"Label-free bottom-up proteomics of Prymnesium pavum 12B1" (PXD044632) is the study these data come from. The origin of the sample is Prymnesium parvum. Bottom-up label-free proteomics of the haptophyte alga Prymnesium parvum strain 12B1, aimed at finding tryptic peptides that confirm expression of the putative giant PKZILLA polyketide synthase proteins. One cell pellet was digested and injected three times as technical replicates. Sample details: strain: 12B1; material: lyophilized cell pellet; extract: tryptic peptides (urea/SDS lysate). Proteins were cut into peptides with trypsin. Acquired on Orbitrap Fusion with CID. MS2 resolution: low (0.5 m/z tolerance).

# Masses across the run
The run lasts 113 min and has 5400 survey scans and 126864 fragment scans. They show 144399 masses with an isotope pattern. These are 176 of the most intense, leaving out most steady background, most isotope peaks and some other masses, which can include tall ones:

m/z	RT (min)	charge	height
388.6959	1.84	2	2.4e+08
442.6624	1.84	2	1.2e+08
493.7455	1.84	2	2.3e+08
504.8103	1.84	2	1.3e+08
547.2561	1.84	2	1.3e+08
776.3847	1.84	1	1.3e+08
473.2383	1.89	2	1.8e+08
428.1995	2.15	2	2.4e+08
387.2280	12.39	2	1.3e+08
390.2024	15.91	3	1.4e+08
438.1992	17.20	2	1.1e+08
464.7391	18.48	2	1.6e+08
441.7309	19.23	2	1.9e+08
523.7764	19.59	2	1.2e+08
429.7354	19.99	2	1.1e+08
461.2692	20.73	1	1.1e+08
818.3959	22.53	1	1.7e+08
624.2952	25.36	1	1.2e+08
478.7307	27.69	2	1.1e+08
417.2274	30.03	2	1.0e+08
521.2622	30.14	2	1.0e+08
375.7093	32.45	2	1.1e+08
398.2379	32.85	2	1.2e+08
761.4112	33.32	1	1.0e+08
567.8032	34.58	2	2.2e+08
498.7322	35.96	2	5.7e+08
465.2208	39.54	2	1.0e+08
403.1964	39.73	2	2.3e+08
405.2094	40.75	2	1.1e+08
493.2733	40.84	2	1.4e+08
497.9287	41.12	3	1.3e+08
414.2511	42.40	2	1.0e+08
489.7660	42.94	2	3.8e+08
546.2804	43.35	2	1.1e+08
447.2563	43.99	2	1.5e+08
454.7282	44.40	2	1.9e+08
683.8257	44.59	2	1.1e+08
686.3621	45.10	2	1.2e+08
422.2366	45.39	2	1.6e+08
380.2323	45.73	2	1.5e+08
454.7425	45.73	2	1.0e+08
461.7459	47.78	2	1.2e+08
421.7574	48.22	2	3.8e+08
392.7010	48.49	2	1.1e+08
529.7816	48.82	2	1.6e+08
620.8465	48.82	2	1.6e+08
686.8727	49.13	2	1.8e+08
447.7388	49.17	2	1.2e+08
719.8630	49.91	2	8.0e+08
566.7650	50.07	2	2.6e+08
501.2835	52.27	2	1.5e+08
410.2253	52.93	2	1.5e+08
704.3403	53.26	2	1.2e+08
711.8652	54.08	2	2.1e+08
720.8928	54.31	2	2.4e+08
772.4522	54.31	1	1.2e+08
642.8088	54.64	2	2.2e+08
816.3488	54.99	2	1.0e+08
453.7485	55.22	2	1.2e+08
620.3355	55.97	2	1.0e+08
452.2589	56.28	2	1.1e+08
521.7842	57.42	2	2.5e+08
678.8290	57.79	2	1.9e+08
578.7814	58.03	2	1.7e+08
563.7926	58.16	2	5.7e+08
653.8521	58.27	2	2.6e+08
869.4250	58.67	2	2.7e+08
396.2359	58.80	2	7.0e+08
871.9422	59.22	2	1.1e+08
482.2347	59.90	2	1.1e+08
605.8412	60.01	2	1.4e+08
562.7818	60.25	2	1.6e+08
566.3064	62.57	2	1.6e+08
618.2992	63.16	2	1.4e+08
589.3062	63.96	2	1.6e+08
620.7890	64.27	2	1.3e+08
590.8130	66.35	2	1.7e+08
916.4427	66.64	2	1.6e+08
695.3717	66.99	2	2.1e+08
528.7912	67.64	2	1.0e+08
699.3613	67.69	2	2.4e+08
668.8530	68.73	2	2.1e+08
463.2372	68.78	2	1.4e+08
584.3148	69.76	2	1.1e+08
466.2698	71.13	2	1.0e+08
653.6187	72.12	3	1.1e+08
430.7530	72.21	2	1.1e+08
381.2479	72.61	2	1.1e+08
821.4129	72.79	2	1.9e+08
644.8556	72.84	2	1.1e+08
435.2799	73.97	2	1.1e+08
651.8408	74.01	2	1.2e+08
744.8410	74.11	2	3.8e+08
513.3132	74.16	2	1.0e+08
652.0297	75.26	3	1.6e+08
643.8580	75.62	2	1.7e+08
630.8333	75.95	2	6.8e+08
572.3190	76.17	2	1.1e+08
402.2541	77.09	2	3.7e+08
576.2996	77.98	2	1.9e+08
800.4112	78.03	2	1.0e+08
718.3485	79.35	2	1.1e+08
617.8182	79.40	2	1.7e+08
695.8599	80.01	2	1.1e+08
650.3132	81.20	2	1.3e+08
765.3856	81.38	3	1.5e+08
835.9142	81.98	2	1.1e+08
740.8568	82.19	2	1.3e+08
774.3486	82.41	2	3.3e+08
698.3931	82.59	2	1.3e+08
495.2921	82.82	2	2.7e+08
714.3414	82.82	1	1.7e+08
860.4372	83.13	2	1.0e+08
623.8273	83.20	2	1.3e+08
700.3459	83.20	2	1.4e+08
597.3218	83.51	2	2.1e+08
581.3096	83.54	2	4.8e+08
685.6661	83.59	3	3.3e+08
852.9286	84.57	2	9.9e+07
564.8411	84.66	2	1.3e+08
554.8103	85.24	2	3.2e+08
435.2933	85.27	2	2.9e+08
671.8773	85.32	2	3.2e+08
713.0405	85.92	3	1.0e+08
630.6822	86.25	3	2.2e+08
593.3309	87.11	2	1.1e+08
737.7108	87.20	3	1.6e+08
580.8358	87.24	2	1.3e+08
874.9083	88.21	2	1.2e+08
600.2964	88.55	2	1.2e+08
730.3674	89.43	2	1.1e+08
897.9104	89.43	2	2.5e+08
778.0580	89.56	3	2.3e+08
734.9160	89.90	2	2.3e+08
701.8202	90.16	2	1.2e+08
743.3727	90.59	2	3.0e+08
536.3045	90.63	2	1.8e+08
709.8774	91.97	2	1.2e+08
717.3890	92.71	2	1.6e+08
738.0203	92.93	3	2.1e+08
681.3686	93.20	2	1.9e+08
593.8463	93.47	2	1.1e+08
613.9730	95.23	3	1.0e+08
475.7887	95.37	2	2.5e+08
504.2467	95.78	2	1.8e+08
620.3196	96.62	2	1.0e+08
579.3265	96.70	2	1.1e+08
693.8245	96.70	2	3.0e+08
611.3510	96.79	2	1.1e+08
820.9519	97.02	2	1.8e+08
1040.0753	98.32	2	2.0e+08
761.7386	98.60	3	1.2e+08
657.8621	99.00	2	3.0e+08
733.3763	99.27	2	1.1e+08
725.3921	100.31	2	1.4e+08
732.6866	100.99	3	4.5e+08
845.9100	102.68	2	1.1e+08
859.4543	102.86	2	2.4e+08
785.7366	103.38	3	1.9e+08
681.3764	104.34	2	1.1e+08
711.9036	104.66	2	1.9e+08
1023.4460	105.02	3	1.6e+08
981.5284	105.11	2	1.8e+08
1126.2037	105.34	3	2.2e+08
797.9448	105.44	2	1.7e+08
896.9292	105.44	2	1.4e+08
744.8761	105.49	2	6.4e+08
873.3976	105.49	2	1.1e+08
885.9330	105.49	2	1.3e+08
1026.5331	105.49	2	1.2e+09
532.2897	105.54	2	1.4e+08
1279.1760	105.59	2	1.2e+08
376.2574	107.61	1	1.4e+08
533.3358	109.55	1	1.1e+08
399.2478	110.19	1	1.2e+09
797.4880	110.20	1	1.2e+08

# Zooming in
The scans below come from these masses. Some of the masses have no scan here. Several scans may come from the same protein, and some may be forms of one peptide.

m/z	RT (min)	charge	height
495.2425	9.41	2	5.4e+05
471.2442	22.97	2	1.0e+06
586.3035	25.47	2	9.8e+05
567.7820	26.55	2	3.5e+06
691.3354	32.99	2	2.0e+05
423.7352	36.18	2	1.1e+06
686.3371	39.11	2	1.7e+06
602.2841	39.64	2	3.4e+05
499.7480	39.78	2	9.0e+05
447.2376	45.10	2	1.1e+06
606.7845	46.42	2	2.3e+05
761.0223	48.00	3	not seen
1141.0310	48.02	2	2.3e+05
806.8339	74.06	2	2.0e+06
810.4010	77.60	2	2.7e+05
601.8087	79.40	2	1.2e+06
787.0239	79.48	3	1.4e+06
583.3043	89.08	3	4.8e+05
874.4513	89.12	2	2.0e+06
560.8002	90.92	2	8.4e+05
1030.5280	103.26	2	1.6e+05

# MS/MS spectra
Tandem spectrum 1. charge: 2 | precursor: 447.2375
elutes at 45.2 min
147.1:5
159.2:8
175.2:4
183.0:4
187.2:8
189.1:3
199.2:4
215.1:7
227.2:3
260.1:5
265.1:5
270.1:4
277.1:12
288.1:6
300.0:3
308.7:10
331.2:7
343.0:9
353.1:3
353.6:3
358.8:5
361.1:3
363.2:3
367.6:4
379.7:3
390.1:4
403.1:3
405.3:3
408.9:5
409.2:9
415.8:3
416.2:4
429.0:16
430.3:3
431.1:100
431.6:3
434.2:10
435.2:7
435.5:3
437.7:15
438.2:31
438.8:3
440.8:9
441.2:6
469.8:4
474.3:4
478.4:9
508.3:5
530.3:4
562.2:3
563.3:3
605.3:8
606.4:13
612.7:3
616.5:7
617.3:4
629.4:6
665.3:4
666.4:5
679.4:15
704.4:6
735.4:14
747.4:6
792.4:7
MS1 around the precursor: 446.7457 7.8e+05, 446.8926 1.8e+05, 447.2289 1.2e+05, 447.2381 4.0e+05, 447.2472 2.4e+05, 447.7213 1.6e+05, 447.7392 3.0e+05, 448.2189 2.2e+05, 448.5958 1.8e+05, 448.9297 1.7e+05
Peak labels: 147.1 y1 +K, 331.2 y3 +AL, 478.4 y4 +F, 606.4 y5 +Q, 735.4 y6 +E, 792.4 y7 +G, 159.2 b2 +TG, 288.1 b3 +E, 416.2 b4 +Q, 563.3 b5 +F, 747.4 b7 +AL, 270.1 b3-H2O, 438.2 precursor-H2O++
First choice: TGEQFALK
How sure: secure
Protein: mitogen-activated protein kinase kinase (AB1Y20_023745, A0AB34JFL1)

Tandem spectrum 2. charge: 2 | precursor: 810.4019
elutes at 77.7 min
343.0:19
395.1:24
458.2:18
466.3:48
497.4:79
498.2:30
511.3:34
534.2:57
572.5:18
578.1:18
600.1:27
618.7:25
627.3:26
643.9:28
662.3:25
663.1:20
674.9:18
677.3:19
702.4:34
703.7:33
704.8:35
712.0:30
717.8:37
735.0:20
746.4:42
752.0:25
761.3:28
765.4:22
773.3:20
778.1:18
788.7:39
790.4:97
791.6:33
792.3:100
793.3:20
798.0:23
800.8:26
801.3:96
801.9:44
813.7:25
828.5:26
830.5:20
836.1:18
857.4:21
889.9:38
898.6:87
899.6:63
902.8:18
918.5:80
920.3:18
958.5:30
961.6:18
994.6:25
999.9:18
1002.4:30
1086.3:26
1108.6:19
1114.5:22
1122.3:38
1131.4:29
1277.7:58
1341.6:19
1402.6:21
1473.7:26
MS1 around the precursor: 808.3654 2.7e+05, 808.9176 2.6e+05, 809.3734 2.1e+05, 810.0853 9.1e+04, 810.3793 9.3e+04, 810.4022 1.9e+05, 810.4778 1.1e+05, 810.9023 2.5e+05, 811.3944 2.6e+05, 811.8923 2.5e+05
Peak labels: 534.2 y5, 662.3 y6 +Q, 790.4 y8 +GA, 918.5 y9 +Q, 1277.7 y12 +DML, 458.2 b5, 702.4 b7 +ML, 830.5 b8 +Q, 958.5 b10 +GA, 1402.6 b14, 1473.7 b15 +A, 801.3 precursor-H2O++
First choice: ASALDMLQGAQSTQAK
How sure: secure
Protein: WW domain-containing protein (AB1Y20_001600, A0AB34KD11)

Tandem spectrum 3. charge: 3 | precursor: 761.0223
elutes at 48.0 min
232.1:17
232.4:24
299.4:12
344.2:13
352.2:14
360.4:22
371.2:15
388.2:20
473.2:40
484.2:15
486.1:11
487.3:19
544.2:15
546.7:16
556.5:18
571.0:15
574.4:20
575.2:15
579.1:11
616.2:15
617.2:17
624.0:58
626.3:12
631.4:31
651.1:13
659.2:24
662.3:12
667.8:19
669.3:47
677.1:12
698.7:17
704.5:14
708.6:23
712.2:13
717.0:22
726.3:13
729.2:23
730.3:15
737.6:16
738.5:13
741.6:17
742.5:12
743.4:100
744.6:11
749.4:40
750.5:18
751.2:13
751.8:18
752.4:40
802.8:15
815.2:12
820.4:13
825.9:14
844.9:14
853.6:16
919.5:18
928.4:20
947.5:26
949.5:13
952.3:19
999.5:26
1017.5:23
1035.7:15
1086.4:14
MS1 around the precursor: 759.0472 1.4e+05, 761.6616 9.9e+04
Peak labels: 232.1 y2 +GR, 360.4 y3 +Q, 473.2 y4 +L, 574.4 y5 +T, 631.4 y6 +G, 624.0 y12++, 853.6 y17++, 947.5 y19++ +ST, 388.2 b5, 1035.7 b12, 825.9 b18++, 659.2 y13++ or b8-H2O
First choice: GASTASTTSSLASGNDNQGTLQGR
How sure: probable
Protein: PH domain-containing protein (AB1Y20_007103, A0AB34J2G5)

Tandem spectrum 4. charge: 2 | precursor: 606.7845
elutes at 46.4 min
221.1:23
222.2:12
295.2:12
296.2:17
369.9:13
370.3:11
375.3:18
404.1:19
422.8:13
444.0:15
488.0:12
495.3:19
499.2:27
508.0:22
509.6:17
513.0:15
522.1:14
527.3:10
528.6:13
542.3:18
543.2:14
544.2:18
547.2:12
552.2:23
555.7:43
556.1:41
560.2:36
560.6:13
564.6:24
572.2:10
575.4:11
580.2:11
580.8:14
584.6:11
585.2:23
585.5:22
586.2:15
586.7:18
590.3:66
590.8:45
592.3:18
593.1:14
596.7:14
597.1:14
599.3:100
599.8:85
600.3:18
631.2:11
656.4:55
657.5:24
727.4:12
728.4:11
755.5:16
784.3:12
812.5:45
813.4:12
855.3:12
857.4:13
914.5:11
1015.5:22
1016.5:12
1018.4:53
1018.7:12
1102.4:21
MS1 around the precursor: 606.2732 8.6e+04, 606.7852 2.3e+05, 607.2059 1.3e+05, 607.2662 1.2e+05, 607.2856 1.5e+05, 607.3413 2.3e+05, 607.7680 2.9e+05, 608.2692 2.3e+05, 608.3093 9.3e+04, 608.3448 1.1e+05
Peak labels: nothing assigned
First choice: not identified

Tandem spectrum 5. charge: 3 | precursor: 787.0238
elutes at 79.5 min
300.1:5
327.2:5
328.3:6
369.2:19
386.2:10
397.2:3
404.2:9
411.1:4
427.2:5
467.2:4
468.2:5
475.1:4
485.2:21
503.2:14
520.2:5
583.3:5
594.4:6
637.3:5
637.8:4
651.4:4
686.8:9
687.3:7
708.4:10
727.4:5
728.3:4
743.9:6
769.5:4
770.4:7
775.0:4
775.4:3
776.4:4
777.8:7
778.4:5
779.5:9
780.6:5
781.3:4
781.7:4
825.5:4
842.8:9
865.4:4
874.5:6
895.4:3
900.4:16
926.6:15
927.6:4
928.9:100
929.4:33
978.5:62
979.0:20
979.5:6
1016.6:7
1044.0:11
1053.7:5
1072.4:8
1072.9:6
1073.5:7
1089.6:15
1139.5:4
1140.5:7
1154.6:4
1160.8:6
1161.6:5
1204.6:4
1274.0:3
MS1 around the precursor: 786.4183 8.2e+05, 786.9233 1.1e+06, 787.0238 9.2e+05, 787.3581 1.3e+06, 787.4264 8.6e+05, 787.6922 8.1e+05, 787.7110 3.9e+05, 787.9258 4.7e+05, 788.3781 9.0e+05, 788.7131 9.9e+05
Peak labels: 397.2 y3 +LHK, 583.3 y5 +AD, 825.5 y7 +EL, 1053.7 y9 +DI, 1154.6 y10 +T, 842.8 y15++, 900.4 y16++ +D, 928.9 y17++ +G, 978.5 y18++ +V, 1044.0 y19++ +M, 1072.4 y20++ +G, 404.2 b5, 503.2 b6 +V, 386.2 b5-H2O, 485.2 b6-H2O
First choice: GSAGMVGDDGTQETDIELADLHK
How sure: secure
Protein: mitogen-activated protein kinase kinase (AB1Y20_023745, A0AB34JFL1)

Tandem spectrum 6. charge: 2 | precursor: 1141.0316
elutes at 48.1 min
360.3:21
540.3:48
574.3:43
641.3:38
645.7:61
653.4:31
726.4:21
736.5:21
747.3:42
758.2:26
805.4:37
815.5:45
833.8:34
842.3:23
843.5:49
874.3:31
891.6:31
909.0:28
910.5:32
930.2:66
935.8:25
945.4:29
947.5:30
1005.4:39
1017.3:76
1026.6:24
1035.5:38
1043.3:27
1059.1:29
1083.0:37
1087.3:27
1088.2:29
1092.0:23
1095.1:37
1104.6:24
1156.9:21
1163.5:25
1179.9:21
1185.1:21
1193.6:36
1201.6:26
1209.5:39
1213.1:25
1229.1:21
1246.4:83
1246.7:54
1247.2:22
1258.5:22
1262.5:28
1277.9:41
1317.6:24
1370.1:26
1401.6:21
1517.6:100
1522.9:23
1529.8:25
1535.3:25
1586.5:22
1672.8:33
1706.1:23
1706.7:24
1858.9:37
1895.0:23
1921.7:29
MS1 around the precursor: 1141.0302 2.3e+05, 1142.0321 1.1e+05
Same neutral mass as scan 3, in a different charge state and at about the same time. Shared peaks include scan 3's b12, y3, y5 and y19++.
Peak labels: 360.3 y3 +QGR, 574.3 y5 +TL, 1246.4 y12, 1317.6 y13 +A, 1517.6 y15 +SL, 947.5 y19++, 1035.5 b12, 1522.9 b17, 1921.7 b21, 1104.6 b13-H2O
First choice: GASTASTTSSLASGNDNQGTLQGR
How sure: probable
Protein: PH domain-containing protein (AB1Y20_007103, A0AB34J2G5)

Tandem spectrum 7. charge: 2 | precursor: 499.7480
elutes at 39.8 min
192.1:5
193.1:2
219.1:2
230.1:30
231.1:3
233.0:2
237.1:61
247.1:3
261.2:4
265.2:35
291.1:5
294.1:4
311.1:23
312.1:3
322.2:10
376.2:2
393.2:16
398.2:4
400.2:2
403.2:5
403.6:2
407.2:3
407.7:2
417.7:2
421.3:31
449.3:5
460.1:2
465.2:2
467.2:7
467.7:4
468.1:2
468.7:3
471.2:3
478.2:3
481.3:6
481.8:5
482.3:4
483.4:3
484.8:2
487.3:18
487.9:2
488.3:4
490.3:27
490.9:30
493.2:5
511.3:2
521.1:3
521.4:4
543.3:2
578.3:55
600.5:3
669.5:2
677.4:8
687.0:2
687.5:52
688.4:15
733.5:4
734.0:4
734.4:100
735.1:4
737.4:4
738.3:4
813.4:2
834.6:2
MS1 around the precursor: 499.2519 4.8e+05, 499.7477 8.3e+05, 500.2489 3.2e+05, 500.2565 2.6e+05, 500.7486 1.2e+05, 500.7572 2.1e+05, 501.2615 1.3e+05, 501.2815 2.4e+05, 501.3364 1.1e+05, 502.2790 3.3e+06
Peak labels: 261.2 y2 +NK, 521.4 y4 +PY, 578.3 y5 +G, 677.4 y6 +V, 734.4 y7 +G, 449.3 y8++ +Y, 265.2 b2 +TY, 322.2 b3 +G, 421.3 b4 +V, 478.2 b5 +G, 407.2 y3-NH3, 247.1 b2-H2O, 403.2 b4-H2O, 237.1 a2, 294.1 a3, 393.2 a4, 490.9 precursor-H2O++
First choice: TYGVGPYNK
How sure: secure
Protein: AAA+ ATPase domain-containing protein (AB1Y20_010196, A0AB34K2Y4)

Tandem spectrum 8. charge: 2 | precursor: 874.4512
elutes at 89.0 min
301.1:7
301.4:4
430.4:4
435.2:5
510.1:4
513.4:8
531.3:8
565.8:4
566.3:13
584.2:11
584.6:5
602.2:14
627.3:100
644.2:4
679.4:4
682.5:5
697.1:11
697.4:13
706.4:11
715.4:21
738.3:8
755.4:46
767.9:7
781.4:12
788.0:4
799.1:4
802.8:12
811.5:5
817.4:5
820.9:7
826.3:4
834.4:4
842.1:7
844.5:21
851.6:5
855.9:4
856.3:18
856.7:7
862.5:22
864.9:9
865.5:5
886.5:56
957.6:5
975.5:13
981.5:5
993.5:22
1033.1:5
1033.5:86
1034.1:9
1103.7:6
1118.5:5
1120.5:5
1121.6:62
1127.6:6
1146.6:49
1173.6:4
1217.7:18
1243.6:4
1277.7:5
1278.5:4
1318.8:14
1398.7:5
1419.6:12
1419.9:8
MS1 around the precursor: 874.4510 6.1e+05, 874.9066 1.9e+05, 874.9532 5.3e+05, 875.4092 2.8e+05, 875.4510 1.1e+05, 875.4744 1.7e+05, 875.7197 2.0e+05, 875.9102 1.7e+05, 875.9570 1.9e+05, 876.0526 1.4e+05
Peak labels: 627.3 y7, 755.4 y8 +Q, 886.5 y9 +M, 1033.5 y10 +F, 1146.6 y11 +I, 1217.7 y12 +A, 1318.8 y13 +T, 1419.6 y14 +T, 430.4 b5, 531.3 b6 +T, 602.2 b7 +A, 715.4 b8 +I, 862.5 b9 +F, 993.5 b10 +M, 1121.6 b11 +Q, 584.2 b7-H2O, 697.4 b8-H2O, 844.5 b9-H2O, 975.5 b10-H2O, 1277.7 a13, 865.5 precursor-H2O++
First choice: SAGITTAIFMQPSAAGPK
How sure: secure
Protein: Late endosomal/lysosomal adaptor and MAPK and MTOR activator 5 (AB1Y20_022462, A0AB34JHM5)

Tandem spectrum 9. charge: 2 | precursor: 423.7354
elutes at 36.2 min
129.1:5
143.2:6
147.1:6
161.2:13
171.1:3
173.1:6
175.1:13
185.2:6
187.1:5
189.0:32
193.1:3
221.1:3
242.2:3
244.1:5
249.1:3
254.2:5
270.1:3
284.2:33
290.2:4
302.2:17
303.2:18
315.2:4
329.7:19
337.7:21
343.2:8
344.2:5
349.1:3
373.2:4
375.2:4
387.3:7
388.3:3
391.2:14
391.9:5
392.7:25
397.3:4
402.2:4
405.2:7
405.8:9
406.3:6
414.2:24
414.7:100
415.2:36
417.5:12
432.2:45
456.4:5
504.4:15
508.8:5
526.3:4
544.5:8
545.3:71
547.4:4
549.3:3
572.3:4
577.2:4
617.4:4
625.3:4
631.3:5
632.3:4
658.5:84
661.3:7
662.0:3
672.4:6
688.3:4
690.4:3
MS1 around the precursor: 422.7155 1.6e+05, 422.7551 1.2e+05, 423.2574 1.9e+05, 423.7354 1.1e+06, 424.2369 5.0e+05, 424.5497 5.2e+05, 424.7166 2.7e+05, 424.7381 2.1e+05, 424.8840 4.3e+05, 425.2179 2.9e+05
Peak labels: 175.1 y1 +R, 303.2 y2 +Q, 432.2 y3 +E, 545.3 y4 +L, 658.5 y5 +L, 329.7 y5++, 189.0 b2 +TS, 302.2 b3 +L, 544.5 b5 +LE, 672.4 b6 +Q, 414.2 y3-H2O, 171.1 b2-H2O, 284.2 b3-H2O, 397.3 b4-H2O, 526.3 b5-H2O, 161.2 a2, 387.3 a4, 414.7 precursor-H2O++
First choice: TSLLEQR
How sure: secure
Protein: Flagellar associated protein (AB1Y20_010535, A0AB34IPT2)

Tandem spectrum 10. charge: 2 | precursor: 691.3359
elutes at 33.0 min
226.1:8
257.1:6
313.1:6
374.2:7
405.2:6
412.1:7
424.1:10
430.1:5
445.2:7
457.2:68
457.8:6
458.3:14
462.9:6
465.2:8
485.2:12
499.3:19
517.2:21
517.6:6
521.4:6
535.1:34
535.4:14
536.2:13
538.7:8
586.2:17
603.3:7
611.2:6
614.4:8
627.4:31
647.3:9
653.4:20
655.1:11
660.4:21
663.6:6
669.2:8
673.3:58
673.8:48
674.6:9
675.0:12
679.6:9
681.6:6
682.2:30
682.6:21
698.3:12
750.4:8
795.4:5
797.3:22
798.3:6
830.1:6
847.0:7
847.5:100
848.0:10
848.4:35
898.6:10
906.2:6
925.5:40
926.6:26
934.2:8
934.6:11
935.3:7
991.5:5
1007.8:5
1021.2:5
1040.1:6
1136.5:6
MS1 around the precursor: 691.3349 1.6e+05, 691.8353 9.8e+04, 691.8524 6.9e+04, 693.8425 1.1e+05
Peak labels: 457.2 y4, 653.4 y6 +PV, 750.4 y7 +P, 847.5 y8 +P, 424.1 y8++, 934.6 y9 +S, 535.1 b6, 925.5 b10, 1136.5 b12 +PN, 430.1 b5-H2O, 517.2 b6-H2O, 614.4 b7-H2O, 682.2 precursor-H2O++, 926.6 b10 isotope
First choice: ADSSSSPPPVPNAR
How sure: probable
Protein: WW domain-containing protein (AB1Y20_001600, A0AB34KD11)

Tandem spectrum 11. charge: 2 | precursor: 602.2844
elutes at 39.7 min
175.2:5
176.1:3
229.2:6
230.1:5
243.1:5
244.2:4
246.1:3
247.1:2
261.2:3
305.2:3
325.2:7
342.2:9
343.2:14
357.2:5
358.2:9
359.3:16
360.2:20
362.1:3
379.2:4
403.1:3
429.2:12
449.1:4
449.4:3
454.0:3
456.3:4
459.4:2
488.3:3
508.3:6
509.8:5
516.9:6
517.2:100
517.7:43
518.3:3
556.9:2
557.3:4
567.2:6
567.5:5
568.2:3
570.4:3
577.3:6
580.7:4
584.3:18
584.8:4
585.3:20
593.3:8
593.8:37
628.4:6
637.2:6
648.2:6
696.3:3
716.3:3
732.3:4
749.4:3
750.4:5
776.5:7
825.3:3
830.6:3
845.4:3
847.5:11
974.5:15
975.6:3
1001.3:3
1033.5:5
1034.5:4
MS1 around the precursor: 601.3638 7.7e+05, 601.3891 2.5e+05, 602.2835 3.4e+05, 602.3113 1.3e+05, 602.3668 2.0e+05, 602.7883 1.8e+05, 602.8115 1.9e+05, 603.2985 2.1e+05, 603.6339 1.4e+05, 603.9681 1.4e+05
Peak labels: 175.2 y1 +R, 379.2 y3 +GM[Oxidation], 637.2 y5 +EE, 750.4 y6 +I, 1033.5 y9 +PAD, 517.2 y9++, 567.2 b6, 696.3 b7 +E, 825.3 b8 +E, 362.1 y3-NH3, 732.3 y6-H2O, 847.5 y7-H2O, 1034.5 y9 isotope
First choice: VAPADIEEGM[Oxidation]R
How sure: secure
Protein: AAA+ ATPase domain-containing protein (AB1Y20_010196, A0AB34K2Y4)

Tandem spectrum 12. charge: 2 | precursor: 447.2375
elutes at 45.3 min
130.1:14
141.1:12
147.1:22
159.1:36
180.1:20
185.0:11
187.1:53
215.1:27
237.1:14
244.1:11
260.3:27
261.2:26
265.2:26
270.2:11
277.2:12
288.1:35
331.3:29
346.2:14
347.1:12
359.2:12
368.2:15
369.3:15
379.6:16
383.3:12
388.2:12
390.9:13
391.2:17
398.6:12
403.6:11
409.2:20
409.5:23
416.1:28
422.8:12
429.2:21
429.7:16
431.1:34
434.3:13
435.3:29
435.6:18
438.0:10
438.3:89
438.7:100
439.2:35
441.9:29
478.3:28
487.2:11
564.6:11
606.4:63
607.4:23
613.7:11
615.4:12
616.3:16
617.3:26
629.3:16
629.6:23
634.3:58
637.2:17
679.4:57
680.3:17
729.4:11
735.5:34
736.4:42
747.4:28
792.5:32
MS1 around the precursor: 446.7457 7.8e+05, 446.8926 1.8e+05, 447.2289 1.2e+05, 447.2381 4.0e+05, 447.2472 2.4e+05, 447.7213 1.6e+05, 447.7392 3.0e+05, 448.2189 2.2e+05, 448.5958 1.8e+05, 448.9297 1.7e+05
The same precursor as scan 1 and at about the same time. The peaks in common include scan 1's b3, b7, y1, y3, y4, y5, y6 and y7.
Peak labels: 147.1 y1 +K, 260.3 y2 +L, 331.3 y3 +A, 478.3 y4 +F, 606.4 y5 +Q, 735.5 y6 +E, 792.5 y7 +G, 159.1 b2 +TG, 288.1 b3 +E, 634.3 b6 +QFA, 747.4 b7 +L, 130.1 y1-NH3, 141.1 b2-H2O, 270.2 b3-H2O, 616.3 b6-H2O, 729.4 b7-H2O, 438.7 precursor-H2O++, 607.4 y5 isotope
First choice: TGEQFALK
How sure: secure
Protein: mitogen-activated protein kinase kinase (AB1Y20_023745, A0AB34JFL1)

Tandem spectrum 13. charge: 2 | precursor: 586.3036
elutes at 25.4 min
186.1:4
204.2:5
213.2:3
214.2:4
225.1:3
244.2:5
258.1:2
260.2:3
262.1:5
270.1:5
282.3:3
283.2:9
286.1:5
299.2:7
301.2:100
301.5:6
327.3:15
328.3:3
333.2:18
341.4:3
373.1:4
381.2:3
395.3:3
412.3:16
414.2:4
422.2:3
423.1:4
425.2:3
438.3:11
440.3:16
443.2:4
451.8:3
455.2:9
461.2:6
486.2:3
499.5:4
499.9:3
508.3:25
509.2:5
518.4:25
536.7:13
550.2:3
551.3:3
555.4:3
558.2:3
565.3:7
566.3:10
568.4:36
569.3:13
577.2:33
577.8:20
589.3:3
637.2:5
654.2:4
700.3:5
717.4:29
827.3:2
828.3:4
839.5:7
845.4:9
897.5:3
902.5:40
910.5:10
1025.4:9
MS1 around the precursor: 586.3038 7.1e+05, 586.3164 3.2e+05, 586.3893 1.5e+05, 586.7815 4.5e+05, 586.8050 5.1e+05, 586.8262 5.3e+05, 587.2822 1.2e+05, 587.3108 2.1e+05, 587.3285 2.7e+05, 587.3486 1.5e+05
Peak labels: 262.1 y2 +DK, 333.2 y3 +A, 461.2 y4 +Q, 518.4 y5 +G, 589.3 y6 +A, 717.4 y7 +Q, 845.4 y8 +Q, 902.5 y9 +G, 451.8 y9++, 508.3 y10++ +L, 536.7 y11++ +G, 270.1 b3 +VGL, 327.3 b4 +G, 455.2 b5 +Q, 839.5 b9, 910.5 b10 +A, 1025.4 b11 +D, 244.2 y2-H2O, 700.3 y7-NH3, 827.3 y8-H2O, 438.3 b5-NH3, 565.3 b6-H2O, 566.3 b6-NH3, 299.2 a4, 555.4 a6, 577.2 precursor-H2O++
First choice: VGLGQQAGQADK
How sure: secure
Protein: Uncharacterized protein (AB1Y20_018851, A0AB34JPT8)

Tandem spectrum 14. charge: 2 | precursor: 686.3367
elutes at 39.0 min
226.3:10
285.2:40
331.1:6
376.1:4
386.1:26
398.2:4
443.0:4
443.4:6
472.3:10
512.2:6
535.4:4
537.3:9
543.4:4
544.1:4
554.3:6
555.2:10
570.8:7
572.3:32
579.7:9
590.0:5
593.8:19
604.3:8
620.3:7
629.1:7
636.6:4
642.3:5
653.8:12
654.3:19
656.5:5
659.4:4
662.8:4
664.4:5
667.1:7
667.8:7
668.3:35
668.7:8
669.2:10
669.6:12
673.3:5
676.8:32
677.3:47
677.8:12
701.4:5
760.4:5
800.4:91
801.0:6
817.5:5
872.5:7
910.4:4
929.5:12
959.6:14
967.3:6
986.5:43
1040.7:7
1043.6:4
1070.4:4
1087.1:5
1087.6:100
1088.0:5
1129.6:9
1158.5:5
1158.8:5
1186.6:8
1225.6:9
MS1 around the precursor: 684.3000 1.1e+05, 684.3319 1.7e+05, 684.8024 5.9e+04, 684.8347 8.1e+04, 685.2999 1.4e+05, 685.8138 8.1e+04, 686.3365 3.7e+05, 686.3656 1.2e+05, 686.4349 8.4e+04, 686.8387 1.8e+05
Peak labels: 604.3 y5, 800.4 y7 +PV, 929.5 y8 +E, 986.5 y9 +G, 1087.6 y10 +T, 1186.6 y11 +V, 593.8 y11++, 285.2 b3 +NAV, 386.1 b4 +T, 572.3 b6 +GE, 1225.6 b12, 472.3 y4-H2O, 1070.4 y10-NH3, 554.3 b6-H2O, 555.2 b6-NH3, 677.3 precursor-H2O++
First choice: NAVTGEPVNDEVK
How sure: secure
Protein: Signal recognition particle 19 kDa protein (AB1Y20_020863, A0AB34JY55)

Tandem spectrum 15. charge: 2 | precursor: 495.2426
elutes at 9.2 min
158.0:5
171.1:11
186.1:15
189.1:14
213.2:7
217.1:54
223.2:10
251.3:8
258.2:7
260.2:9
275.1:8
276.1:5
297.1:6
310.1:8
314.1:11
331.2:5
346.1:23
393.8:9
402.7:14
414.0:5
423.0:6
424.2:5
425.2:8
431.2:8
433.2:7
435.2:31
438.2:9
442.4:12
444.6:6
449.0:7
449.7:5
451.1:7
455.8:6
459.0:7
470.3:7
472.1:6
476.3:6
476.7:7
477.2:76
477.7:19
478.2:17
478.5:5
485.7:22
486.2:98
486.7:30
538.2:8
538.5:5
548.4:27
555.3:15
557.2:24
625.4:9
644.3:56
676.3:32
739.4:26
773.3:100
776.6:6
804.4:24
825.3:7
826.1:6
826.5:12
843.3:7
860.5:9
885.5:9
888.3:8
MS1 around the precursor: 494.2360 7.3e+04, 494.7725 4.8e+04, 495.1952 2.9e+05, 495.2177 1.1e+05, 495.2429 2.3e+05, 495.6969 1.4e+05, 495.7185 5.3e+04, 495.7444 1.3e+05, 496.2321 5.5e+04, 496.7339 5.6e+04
Peak labels: 275.1 y2 +QK, 435.2 y3 +C[Carbamidomethyl], 548.4 y4 +L, 676.3 y5 +Q, 804.4 y6 +Q, 402.7 y6++, 438.2 y7++ +A, 186.1 b2 +NA, 314.1 b3 +Q, 555.3 b5 +QL, 843.3 b7 +C[Carbamidomethyl]Q, 258.2 y2-NH3, 297.1 b3-NH3, 425.2 b4-NH3, 825.3 b7-H2O, 158.0 a2, 486.2 precursor-H2O++
First choice: NAQQLC[Carbamidomethyl]QK
How sure: secure
Protein: Thioredoxin domain-containing protein (AB1Y20_009094, A0AB34K5N7)

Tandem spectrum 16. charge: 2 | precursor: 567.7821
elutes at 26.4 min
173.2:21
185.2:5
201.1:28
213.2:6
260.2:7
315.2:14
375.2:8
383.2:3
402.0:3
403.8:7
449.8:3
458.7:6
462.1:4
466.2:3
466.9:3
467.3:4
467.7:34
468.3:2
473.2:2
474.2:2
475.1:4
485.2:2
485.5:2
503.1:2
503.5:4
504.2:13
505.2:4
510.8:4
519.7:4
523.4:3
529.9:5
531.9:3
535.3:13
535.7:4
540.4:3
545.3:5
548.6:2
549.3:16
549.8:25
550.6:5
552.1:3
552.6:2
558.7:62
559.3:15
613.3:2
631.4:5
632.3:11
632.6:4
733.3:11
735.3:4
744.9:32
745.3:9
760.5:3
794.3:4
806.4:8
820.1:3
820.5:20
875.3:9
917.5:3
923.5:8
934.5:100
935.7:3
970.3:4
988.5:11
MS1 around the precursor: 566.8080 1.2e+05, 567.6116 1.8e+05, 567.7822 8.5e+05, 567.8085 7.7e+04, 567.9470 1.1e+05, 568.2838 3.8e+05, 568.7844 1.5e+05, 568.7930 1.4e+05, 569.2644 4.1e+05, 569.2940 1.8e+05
Peak labels: 260.2 y2 +IK, 375.2 y3 +D, 504.2 y4 +E, 632.3 y5 +Q, 733.3 y6 +T, 820.5 y7 +S, 934.5 y8 +N, 467.7 y8++, 201.1 b2 +SI, 315.2 b3 +N, 503.1 b5 +ST, 631.4 b6 +Q, 760.5 b7 +E, 875.3 b8 +D, 988.5 b9 +I, 917.5 y8-NH3, 485.2 b5-H2O, 613.3 b6-H2O, 173.2 a2, 558.7 precursor-H2O++, 505.2 y4 isotope, 935.7 y8 isotope
First choice: SINSTQEDIK
How sure: secure
Protein: AAA+ ATPase domain-containing protein (AB1Y20_010196, A0AB34K2Y4)

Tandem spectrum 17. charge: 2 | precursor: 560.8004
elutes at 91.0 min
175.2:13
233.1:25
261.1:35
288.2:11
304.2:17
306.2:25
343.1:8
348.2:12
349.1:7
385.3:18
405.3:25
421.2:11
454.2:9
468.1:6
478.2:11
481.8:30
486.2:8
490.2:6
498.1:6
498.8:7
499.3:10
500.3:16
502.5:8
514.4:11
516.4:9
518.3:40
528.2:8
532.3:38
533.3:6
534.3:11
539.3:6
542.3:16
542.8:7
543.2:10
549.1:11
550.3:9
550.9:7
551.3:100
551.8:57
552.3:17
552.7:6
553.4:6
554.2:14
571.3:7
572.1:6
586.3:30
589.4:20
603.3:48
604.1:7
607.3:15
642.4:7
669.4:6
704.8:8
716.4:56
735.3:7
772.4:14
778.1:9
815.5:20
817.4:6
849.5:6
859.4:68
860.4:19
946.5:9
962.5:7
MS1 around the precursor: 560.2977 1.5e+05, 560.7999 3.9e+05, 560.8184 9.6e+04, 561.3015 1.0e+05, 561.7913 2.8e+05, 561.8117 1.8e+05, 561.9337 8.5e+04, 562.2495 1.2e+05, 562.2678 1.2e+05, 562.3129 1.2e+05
Peak labels: 175.2 y1 +R, 304.2 y2 +E, 532.3 y4 +DL, 603.3 y5 +A, 716.4 y6 +L, 815.5 y7 +V, 962.5 y8 +F, 481.8 y8++, 306.2 b3 +SAF, 405.3 b4 +V, 518.3 b5 +L, 589.4 b6 +A, 817.4 b8 +DL, 946.5 b9 +E, 586.3 y5-NH3, 288.2 b3-H2O, 500.3 b5-H2O, 571.3 b6-H2O, 551.8 precursor-H2O++, 533.3 y4 isotope
First choice: SAFVLADLER
How sure: secure
Protein: Methyltransferase type 11 domain-containing protein (AB1Y20_008775, A0AB34ISH2)

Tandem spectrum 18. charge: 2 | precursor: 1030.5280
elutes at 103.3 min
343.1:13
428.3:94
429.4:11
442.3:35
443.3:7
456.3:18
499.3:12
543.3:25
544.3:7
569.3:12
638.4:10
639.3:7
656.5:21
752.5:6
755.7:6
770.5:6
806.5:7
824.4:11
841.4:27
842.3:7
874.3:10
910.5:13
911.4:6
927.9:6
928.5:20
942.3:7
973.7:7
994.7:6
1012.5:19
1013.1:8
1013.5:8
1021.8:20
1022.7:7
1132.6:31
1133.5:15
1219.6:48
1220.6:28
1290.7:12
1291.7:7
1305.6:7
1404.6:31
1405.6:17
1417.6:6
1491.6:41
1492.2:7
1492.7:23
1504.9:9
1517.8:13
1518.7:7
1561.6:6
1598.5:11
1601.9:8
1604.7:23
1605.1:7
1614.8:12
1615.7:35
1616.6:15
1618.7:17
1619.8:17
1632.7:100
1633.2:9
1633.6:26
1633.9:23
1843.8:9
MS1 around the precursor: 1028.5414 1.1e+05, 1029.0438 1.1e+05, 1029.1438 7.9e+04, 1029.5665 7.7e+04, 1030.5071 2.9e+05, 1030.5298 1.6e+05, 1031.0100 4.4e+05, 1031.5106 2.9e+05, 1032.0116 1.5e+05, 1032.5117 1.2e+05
Peak labels: 442.3 y4, 543.3 y5 +T, 656.5 y6 +L, 755.7 y7 +V, 1417.6 y12, 1504.9 y13 +S, 1632.7 y14 +Q, 428.3 b4, 806.5 b7 +QSY, 1305.6 b11, 1404.6 b12 +V, 1517.8 b13 +L, 1618.7 b14 +T, 638.4 y6-H2O, 994.7 y9-NH3, 1614.8 y14-H2O, 1615.7 y14-NH3, 1021.8 precursor-H2O++, 429.4 b4 isotope, 443.3 y4 isotope, 544.3 y5 isotope, 1405.6 b12 isotope, 1518.7 b13 isotope, 1616.6 y14-NH3 isotope, 1619.8 b14 isotope
First choice: GALWQSYNEQQVLTPLGR
How sure: probable
Protein: Serine/threonine-protein phosphatase PGAM5, mitochondrial (AB1Y20_008885, A0AB34IRS3)

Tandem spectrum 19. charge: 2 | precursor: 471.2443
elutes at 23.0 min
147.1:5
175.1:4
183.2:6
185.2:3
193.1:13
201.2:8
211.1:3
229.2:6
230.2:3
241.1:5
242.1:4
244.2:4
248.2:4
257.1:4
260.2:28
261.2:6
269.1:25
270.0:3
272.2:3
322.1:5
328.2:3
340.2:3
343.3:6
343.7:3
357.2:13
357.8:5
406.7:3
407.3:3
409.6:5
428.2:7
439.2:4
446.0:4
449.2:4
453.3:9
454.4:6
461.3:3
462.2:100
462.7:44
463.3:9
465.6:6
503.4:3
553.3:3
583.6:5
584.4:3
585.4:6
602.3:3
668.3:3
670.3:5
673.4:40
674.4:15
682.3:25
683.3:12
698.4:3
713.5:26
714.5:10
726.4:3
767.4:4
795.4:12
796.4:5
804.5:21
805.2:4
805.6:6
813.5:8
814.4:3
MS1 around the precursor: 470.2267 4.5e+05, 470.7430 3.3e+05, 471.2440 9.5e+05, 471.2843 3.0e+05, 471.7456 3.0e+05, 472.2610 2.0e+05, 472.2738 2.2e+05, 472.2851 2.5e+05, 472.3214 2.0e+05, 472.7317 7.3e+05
Peak labels: 147.1 y1 +K, 260.2 y2 +L, 503.4 y4 +NE, 673.4 y6 +AV, 804.5 y7 +M, 269.1 b2 +HM, 340.2 b3 +A, 439.2 b4 +V, 553.3 b5 +N, 682.3 b6 +E, 795.4 b7 +L, 585.4 y5-NH3, 322.1 b3-H2O, 241.1 a2, 767.4 a7, 462.2 precursor-H2O++, 674.4 y6 isotope, 683.3 b6 isotope, 796.4 b7 isotope
First choice: HMAVNELK
How sure: secure
Protein: mitogen-activated protein kinase kinase (AB1Y20_023745, A0AB34JFL1)

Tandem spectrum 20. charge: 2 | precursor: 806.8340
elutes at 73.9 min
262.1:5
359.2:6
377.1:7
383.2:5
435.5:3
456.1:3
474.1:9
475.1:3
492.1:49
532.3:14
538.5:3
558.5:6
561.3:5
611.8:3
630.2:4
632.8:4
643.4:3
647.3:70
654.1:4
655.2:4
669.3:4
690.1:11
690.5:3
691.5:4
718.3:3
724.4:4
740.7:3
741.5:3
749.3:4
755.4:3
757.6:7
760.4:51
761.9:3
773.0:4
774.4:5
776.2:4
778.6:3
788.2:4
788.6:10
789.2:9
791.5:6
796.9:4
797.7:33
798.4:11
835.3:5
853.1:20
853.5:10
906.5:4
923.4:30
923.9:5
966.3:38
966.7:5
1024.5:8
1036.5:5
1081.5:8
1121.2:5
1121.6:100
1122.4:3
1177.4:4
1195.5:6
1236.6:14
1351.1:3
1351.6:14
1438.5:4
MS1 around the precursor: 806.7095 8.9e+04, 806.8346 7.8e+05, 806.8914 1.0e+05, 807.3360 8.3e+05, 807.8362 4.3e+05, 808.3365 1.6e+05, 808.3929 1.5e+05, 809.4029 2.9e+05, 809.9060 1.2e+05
Peak labels: 532.3 y4, 647.3 y5 +D, 760.4 y6 +I, 923.4 y7 +Y, 1024.5 y8 +T, 1121.6 y9 +P, 1236.6 y10 +D, 1351.6 y11 +D, 262.1 b2 +C[Carbamidomethyl]T, 377.1 b3 +D, 492.1 b4 +D, 690.1 b6 +PT, 853.1 b7 +Y, 966.3 b8 +I, 1081.5 b9 +D, 1195.5 b10 +N, 1438.5 b12 +GW, 359.2 b3-H2O, 474.1 b4-H2O, 835.3 b7-H2O, 1177.4 b10-H2O, 797.7 precursor-H2O++
First choice: C[Carbamidomethyl]TDDPTYIDNGWR
How sure: secure
Protein: Uncharacterized protein (AB1Y20_009336, A0AB34K5E0)

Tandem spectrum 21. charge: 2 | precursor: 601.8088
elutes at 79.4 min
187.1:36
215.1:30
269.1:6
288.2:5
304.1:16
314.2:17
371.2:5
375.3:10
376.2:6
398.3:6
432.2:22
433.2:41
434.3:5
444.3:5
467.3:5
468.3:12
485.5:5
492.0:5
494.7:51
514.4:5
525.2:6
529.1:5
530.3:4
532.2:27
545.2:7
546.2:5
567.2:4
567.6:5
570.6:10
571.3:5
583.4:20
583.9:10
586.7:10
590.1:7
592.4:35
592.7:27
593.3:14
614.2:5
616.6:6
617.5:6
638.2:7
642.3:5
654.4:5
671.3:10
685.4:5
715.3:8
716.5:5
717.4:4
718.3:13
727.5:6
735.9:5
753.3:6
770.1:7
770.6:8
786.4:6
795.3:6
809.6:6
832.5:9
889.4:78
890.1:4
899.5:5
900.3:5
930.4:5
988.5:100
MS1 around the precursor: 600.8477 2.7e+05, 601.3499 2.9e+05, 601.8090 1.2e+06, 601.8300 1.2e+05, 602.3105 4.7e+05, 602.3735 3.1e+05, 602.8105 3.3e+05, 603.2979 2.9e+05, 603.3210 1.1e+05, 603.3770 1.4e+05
Peak labels: 304.1 y2 +ER, 433.2 y3 +E, 532.2 y4 +V, 718.3 y5 +W, 832.5 y6 +N, 889.4 y7 +G, 988.5 y8 +V, 494.7 y8++, 215.1 b2 +TL, 314.2 b3 +V, 371.2 b4 +G, 671.3 b6 +NW, 899.5 b8 +VE, 467.3 b5-H2O, 468.3 b5-NH3, 654.4 b6-NH3, 753.3 b7-NH3, 187.1 a2, 592.4 precursor-H2O++, 434.3 y3 isotope
First choice: TLVGNWVEER
How sure: secure
Protein: Flagellar associated protein (AB1Y20_010535, A0AB34IPT2)

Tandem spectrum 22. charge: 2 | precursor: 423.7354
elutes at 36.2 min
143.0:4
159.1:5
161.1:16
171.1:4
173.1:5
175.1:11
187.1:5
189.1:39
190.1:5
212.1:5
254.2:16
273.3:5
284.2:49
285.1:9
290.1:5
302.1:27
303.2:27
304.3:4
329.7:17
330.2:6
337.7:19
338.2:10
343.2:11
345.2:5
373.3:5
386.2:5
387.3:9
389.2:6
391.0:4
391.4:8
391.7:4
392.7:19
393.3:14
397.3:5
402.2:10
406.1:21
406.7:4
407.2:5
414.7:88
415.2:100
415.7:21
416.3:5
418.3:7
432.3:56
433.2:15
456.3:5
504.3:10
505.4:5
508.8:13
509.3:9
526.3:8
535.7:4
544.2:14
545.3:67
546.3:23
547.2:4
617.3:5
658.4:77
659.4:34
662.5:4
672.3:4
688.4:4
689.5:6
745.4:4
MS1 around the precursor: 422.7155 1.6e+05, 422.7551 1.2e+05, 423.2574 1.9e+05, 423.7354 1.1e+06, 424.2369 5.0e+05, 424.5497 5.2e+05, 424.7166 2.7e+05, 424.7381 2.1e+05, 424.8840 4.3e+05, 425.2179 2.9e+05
The same precursor as scan 9 and at about the same time. The peaks in common include that scan's b5, b6, y1, y2, y3, y4, y5 and y5++.
Peak labels: 175.1 y1 +R, 303.2 y2 +Q, 432.3 y3 +E, 545.3 y4 +L, 658.4 y5 +L, 329.7 y5++, 745.4 y6 +S, 373.3 y6++, 189.1 b2 +TS, 302.1 b3 +L, 544.2 b5 +LE, 672.3 b6 +Q, 171.1 b2-H2O, 284.2 b3-H2O, 397.3 b4-H2O, 526.3 b5-H2O, 161.1 a2, 387.3 a4, 414.7 precursor-H2O++, 433.2 y3 isotope, 546.3 y4 isotope, 659.4 y5 isotope
First choice: TSLLEQR
How sure: secure
Protein: Flagellar associated protein (AB1Y20_010535, A0AB34IPT2)

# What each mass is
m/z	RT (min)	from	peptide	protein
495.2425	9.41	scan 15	NAQQLC[Carbamidomethyl]QK	Thioredoxin domain-containing protein (A0AB34K5N7)
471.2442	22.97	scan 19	HMAVNELK	mitogen-activated protein kinase kinase (A0AB34JFL1)
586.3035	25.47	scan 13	VGLGQQAGQADK	Uncharacterized protein (A0AB34JPT8)
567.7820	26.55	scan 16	SINSTQEDIK	AAA+ ATPase domain-containing protein (A0AB34K2Y4)
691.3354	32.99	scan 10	ADSSSSPPPVPNAR	WW domain-containing protein (A0AB34KD11)
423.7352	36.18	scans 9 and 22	TSLLEQR	Flagellar associated protein (A0AB34IPT2)
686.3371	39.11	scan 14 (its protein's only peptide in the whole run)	NAVTGEPVNDEVK	Signal recognition particle 19 kDa protein (A0AB34JY55) (rests on one peptide)
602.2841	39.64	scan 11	VAPADIEEGM[Oxidation]R	AAA+ ATPase domain-containing protein (A0AB34K2Y4)
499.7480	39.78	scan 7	TYGVGPYNK	AAA+ ATPase domain-containing protein (A0AB34K2Y4)
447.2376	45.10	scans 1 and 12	TGEQFALK	mitogen-activated protein kinase kinase (A0AB34JFL1)
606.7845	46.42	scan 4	unknown	-
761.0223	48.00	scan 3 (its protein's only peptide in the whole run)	GASTASTTSSLASGNDNQGTLQGR	PH domain-containing protein (A0AB34J2G5) (rests on one peptide)
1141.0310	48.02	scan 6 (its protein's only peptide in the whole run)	GASTASTTSSLASGNDNQGTLQGR	PH domain-containing protein (A0AB34J2G5) (rests on one peptide)
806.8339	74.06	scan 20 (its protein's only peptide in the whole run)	C[Carbamidomethyl]TDDPTYIDNGWR	Uncharacterized protein (A0AB34K5E0) (rests on one peptide)
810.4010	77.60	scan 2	ASALDMLQGAQSTQAK	WW domain-containing protein (A0AB34KD11)
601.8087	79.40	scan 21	TLVGNWVEER	Flagellar associated protein (A0AB34IPT2)
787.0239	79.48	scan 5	GSAGMVGDDGTQETDIELADLHK	mitogen-activated protein kinase kinase (A0AB34JFL1)
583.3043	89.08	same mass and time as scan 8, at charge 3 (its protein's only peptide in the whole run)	SAGITTAIFMQPSAAGPK	Late endosomal/lysosomal adaptor and MAPK and MTOR activator 5 (A0AB34JHM5) (rests on one peptide)
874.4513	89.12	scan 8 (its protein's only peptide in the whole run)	SAGITTAIFMQPSAAGPK	Late endosomal/lysosomal adaptor and MAPK and MTOR activator 5 (A0AB34JHM5) (rests on one peptide)
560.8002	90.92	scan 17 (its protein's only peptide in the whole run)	SAFVLADLER	Methyltransferase type 11 domain-containing protein (A0AB34ISH2) (rests on one peptide)
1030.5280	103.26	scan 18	GALWQSYNEQQVLTPLGR	Serine/threonine-protein phosphatase PGAM5, mitochondrial (A0AB34IRS3)

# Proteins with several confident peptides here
- Scans 1, 5, 12 and 19: 3 peptides of mitogen-activated protein kinase kinase (AB1Y20_023745, A0AB34JFL1). These scans cover residues 60-82, 102-109 and 121-128 of its 347 residues.
- Scans 2 and 10: 2 peptides of WW domain-containing protein (AB1Y20_001600, A0AB34KD11). These scans cover residues 369-382 and 535-550 of its 628 residues.
- Scans 7, 11 and 16: 3 peptides of AAA+ ATPase domain-containing protein (AB1Y20_010196, A0AB34K2Y4). These scans cover residues 32-50 and 126-136 of its 430 residues.
- Scans 9, 21 and 22: 2 peptides of Flagellar associated protein (AB1Y20_010535, A0AB34IPT2). These scans cover residues 28-37 and 116-122 of its 254 residues.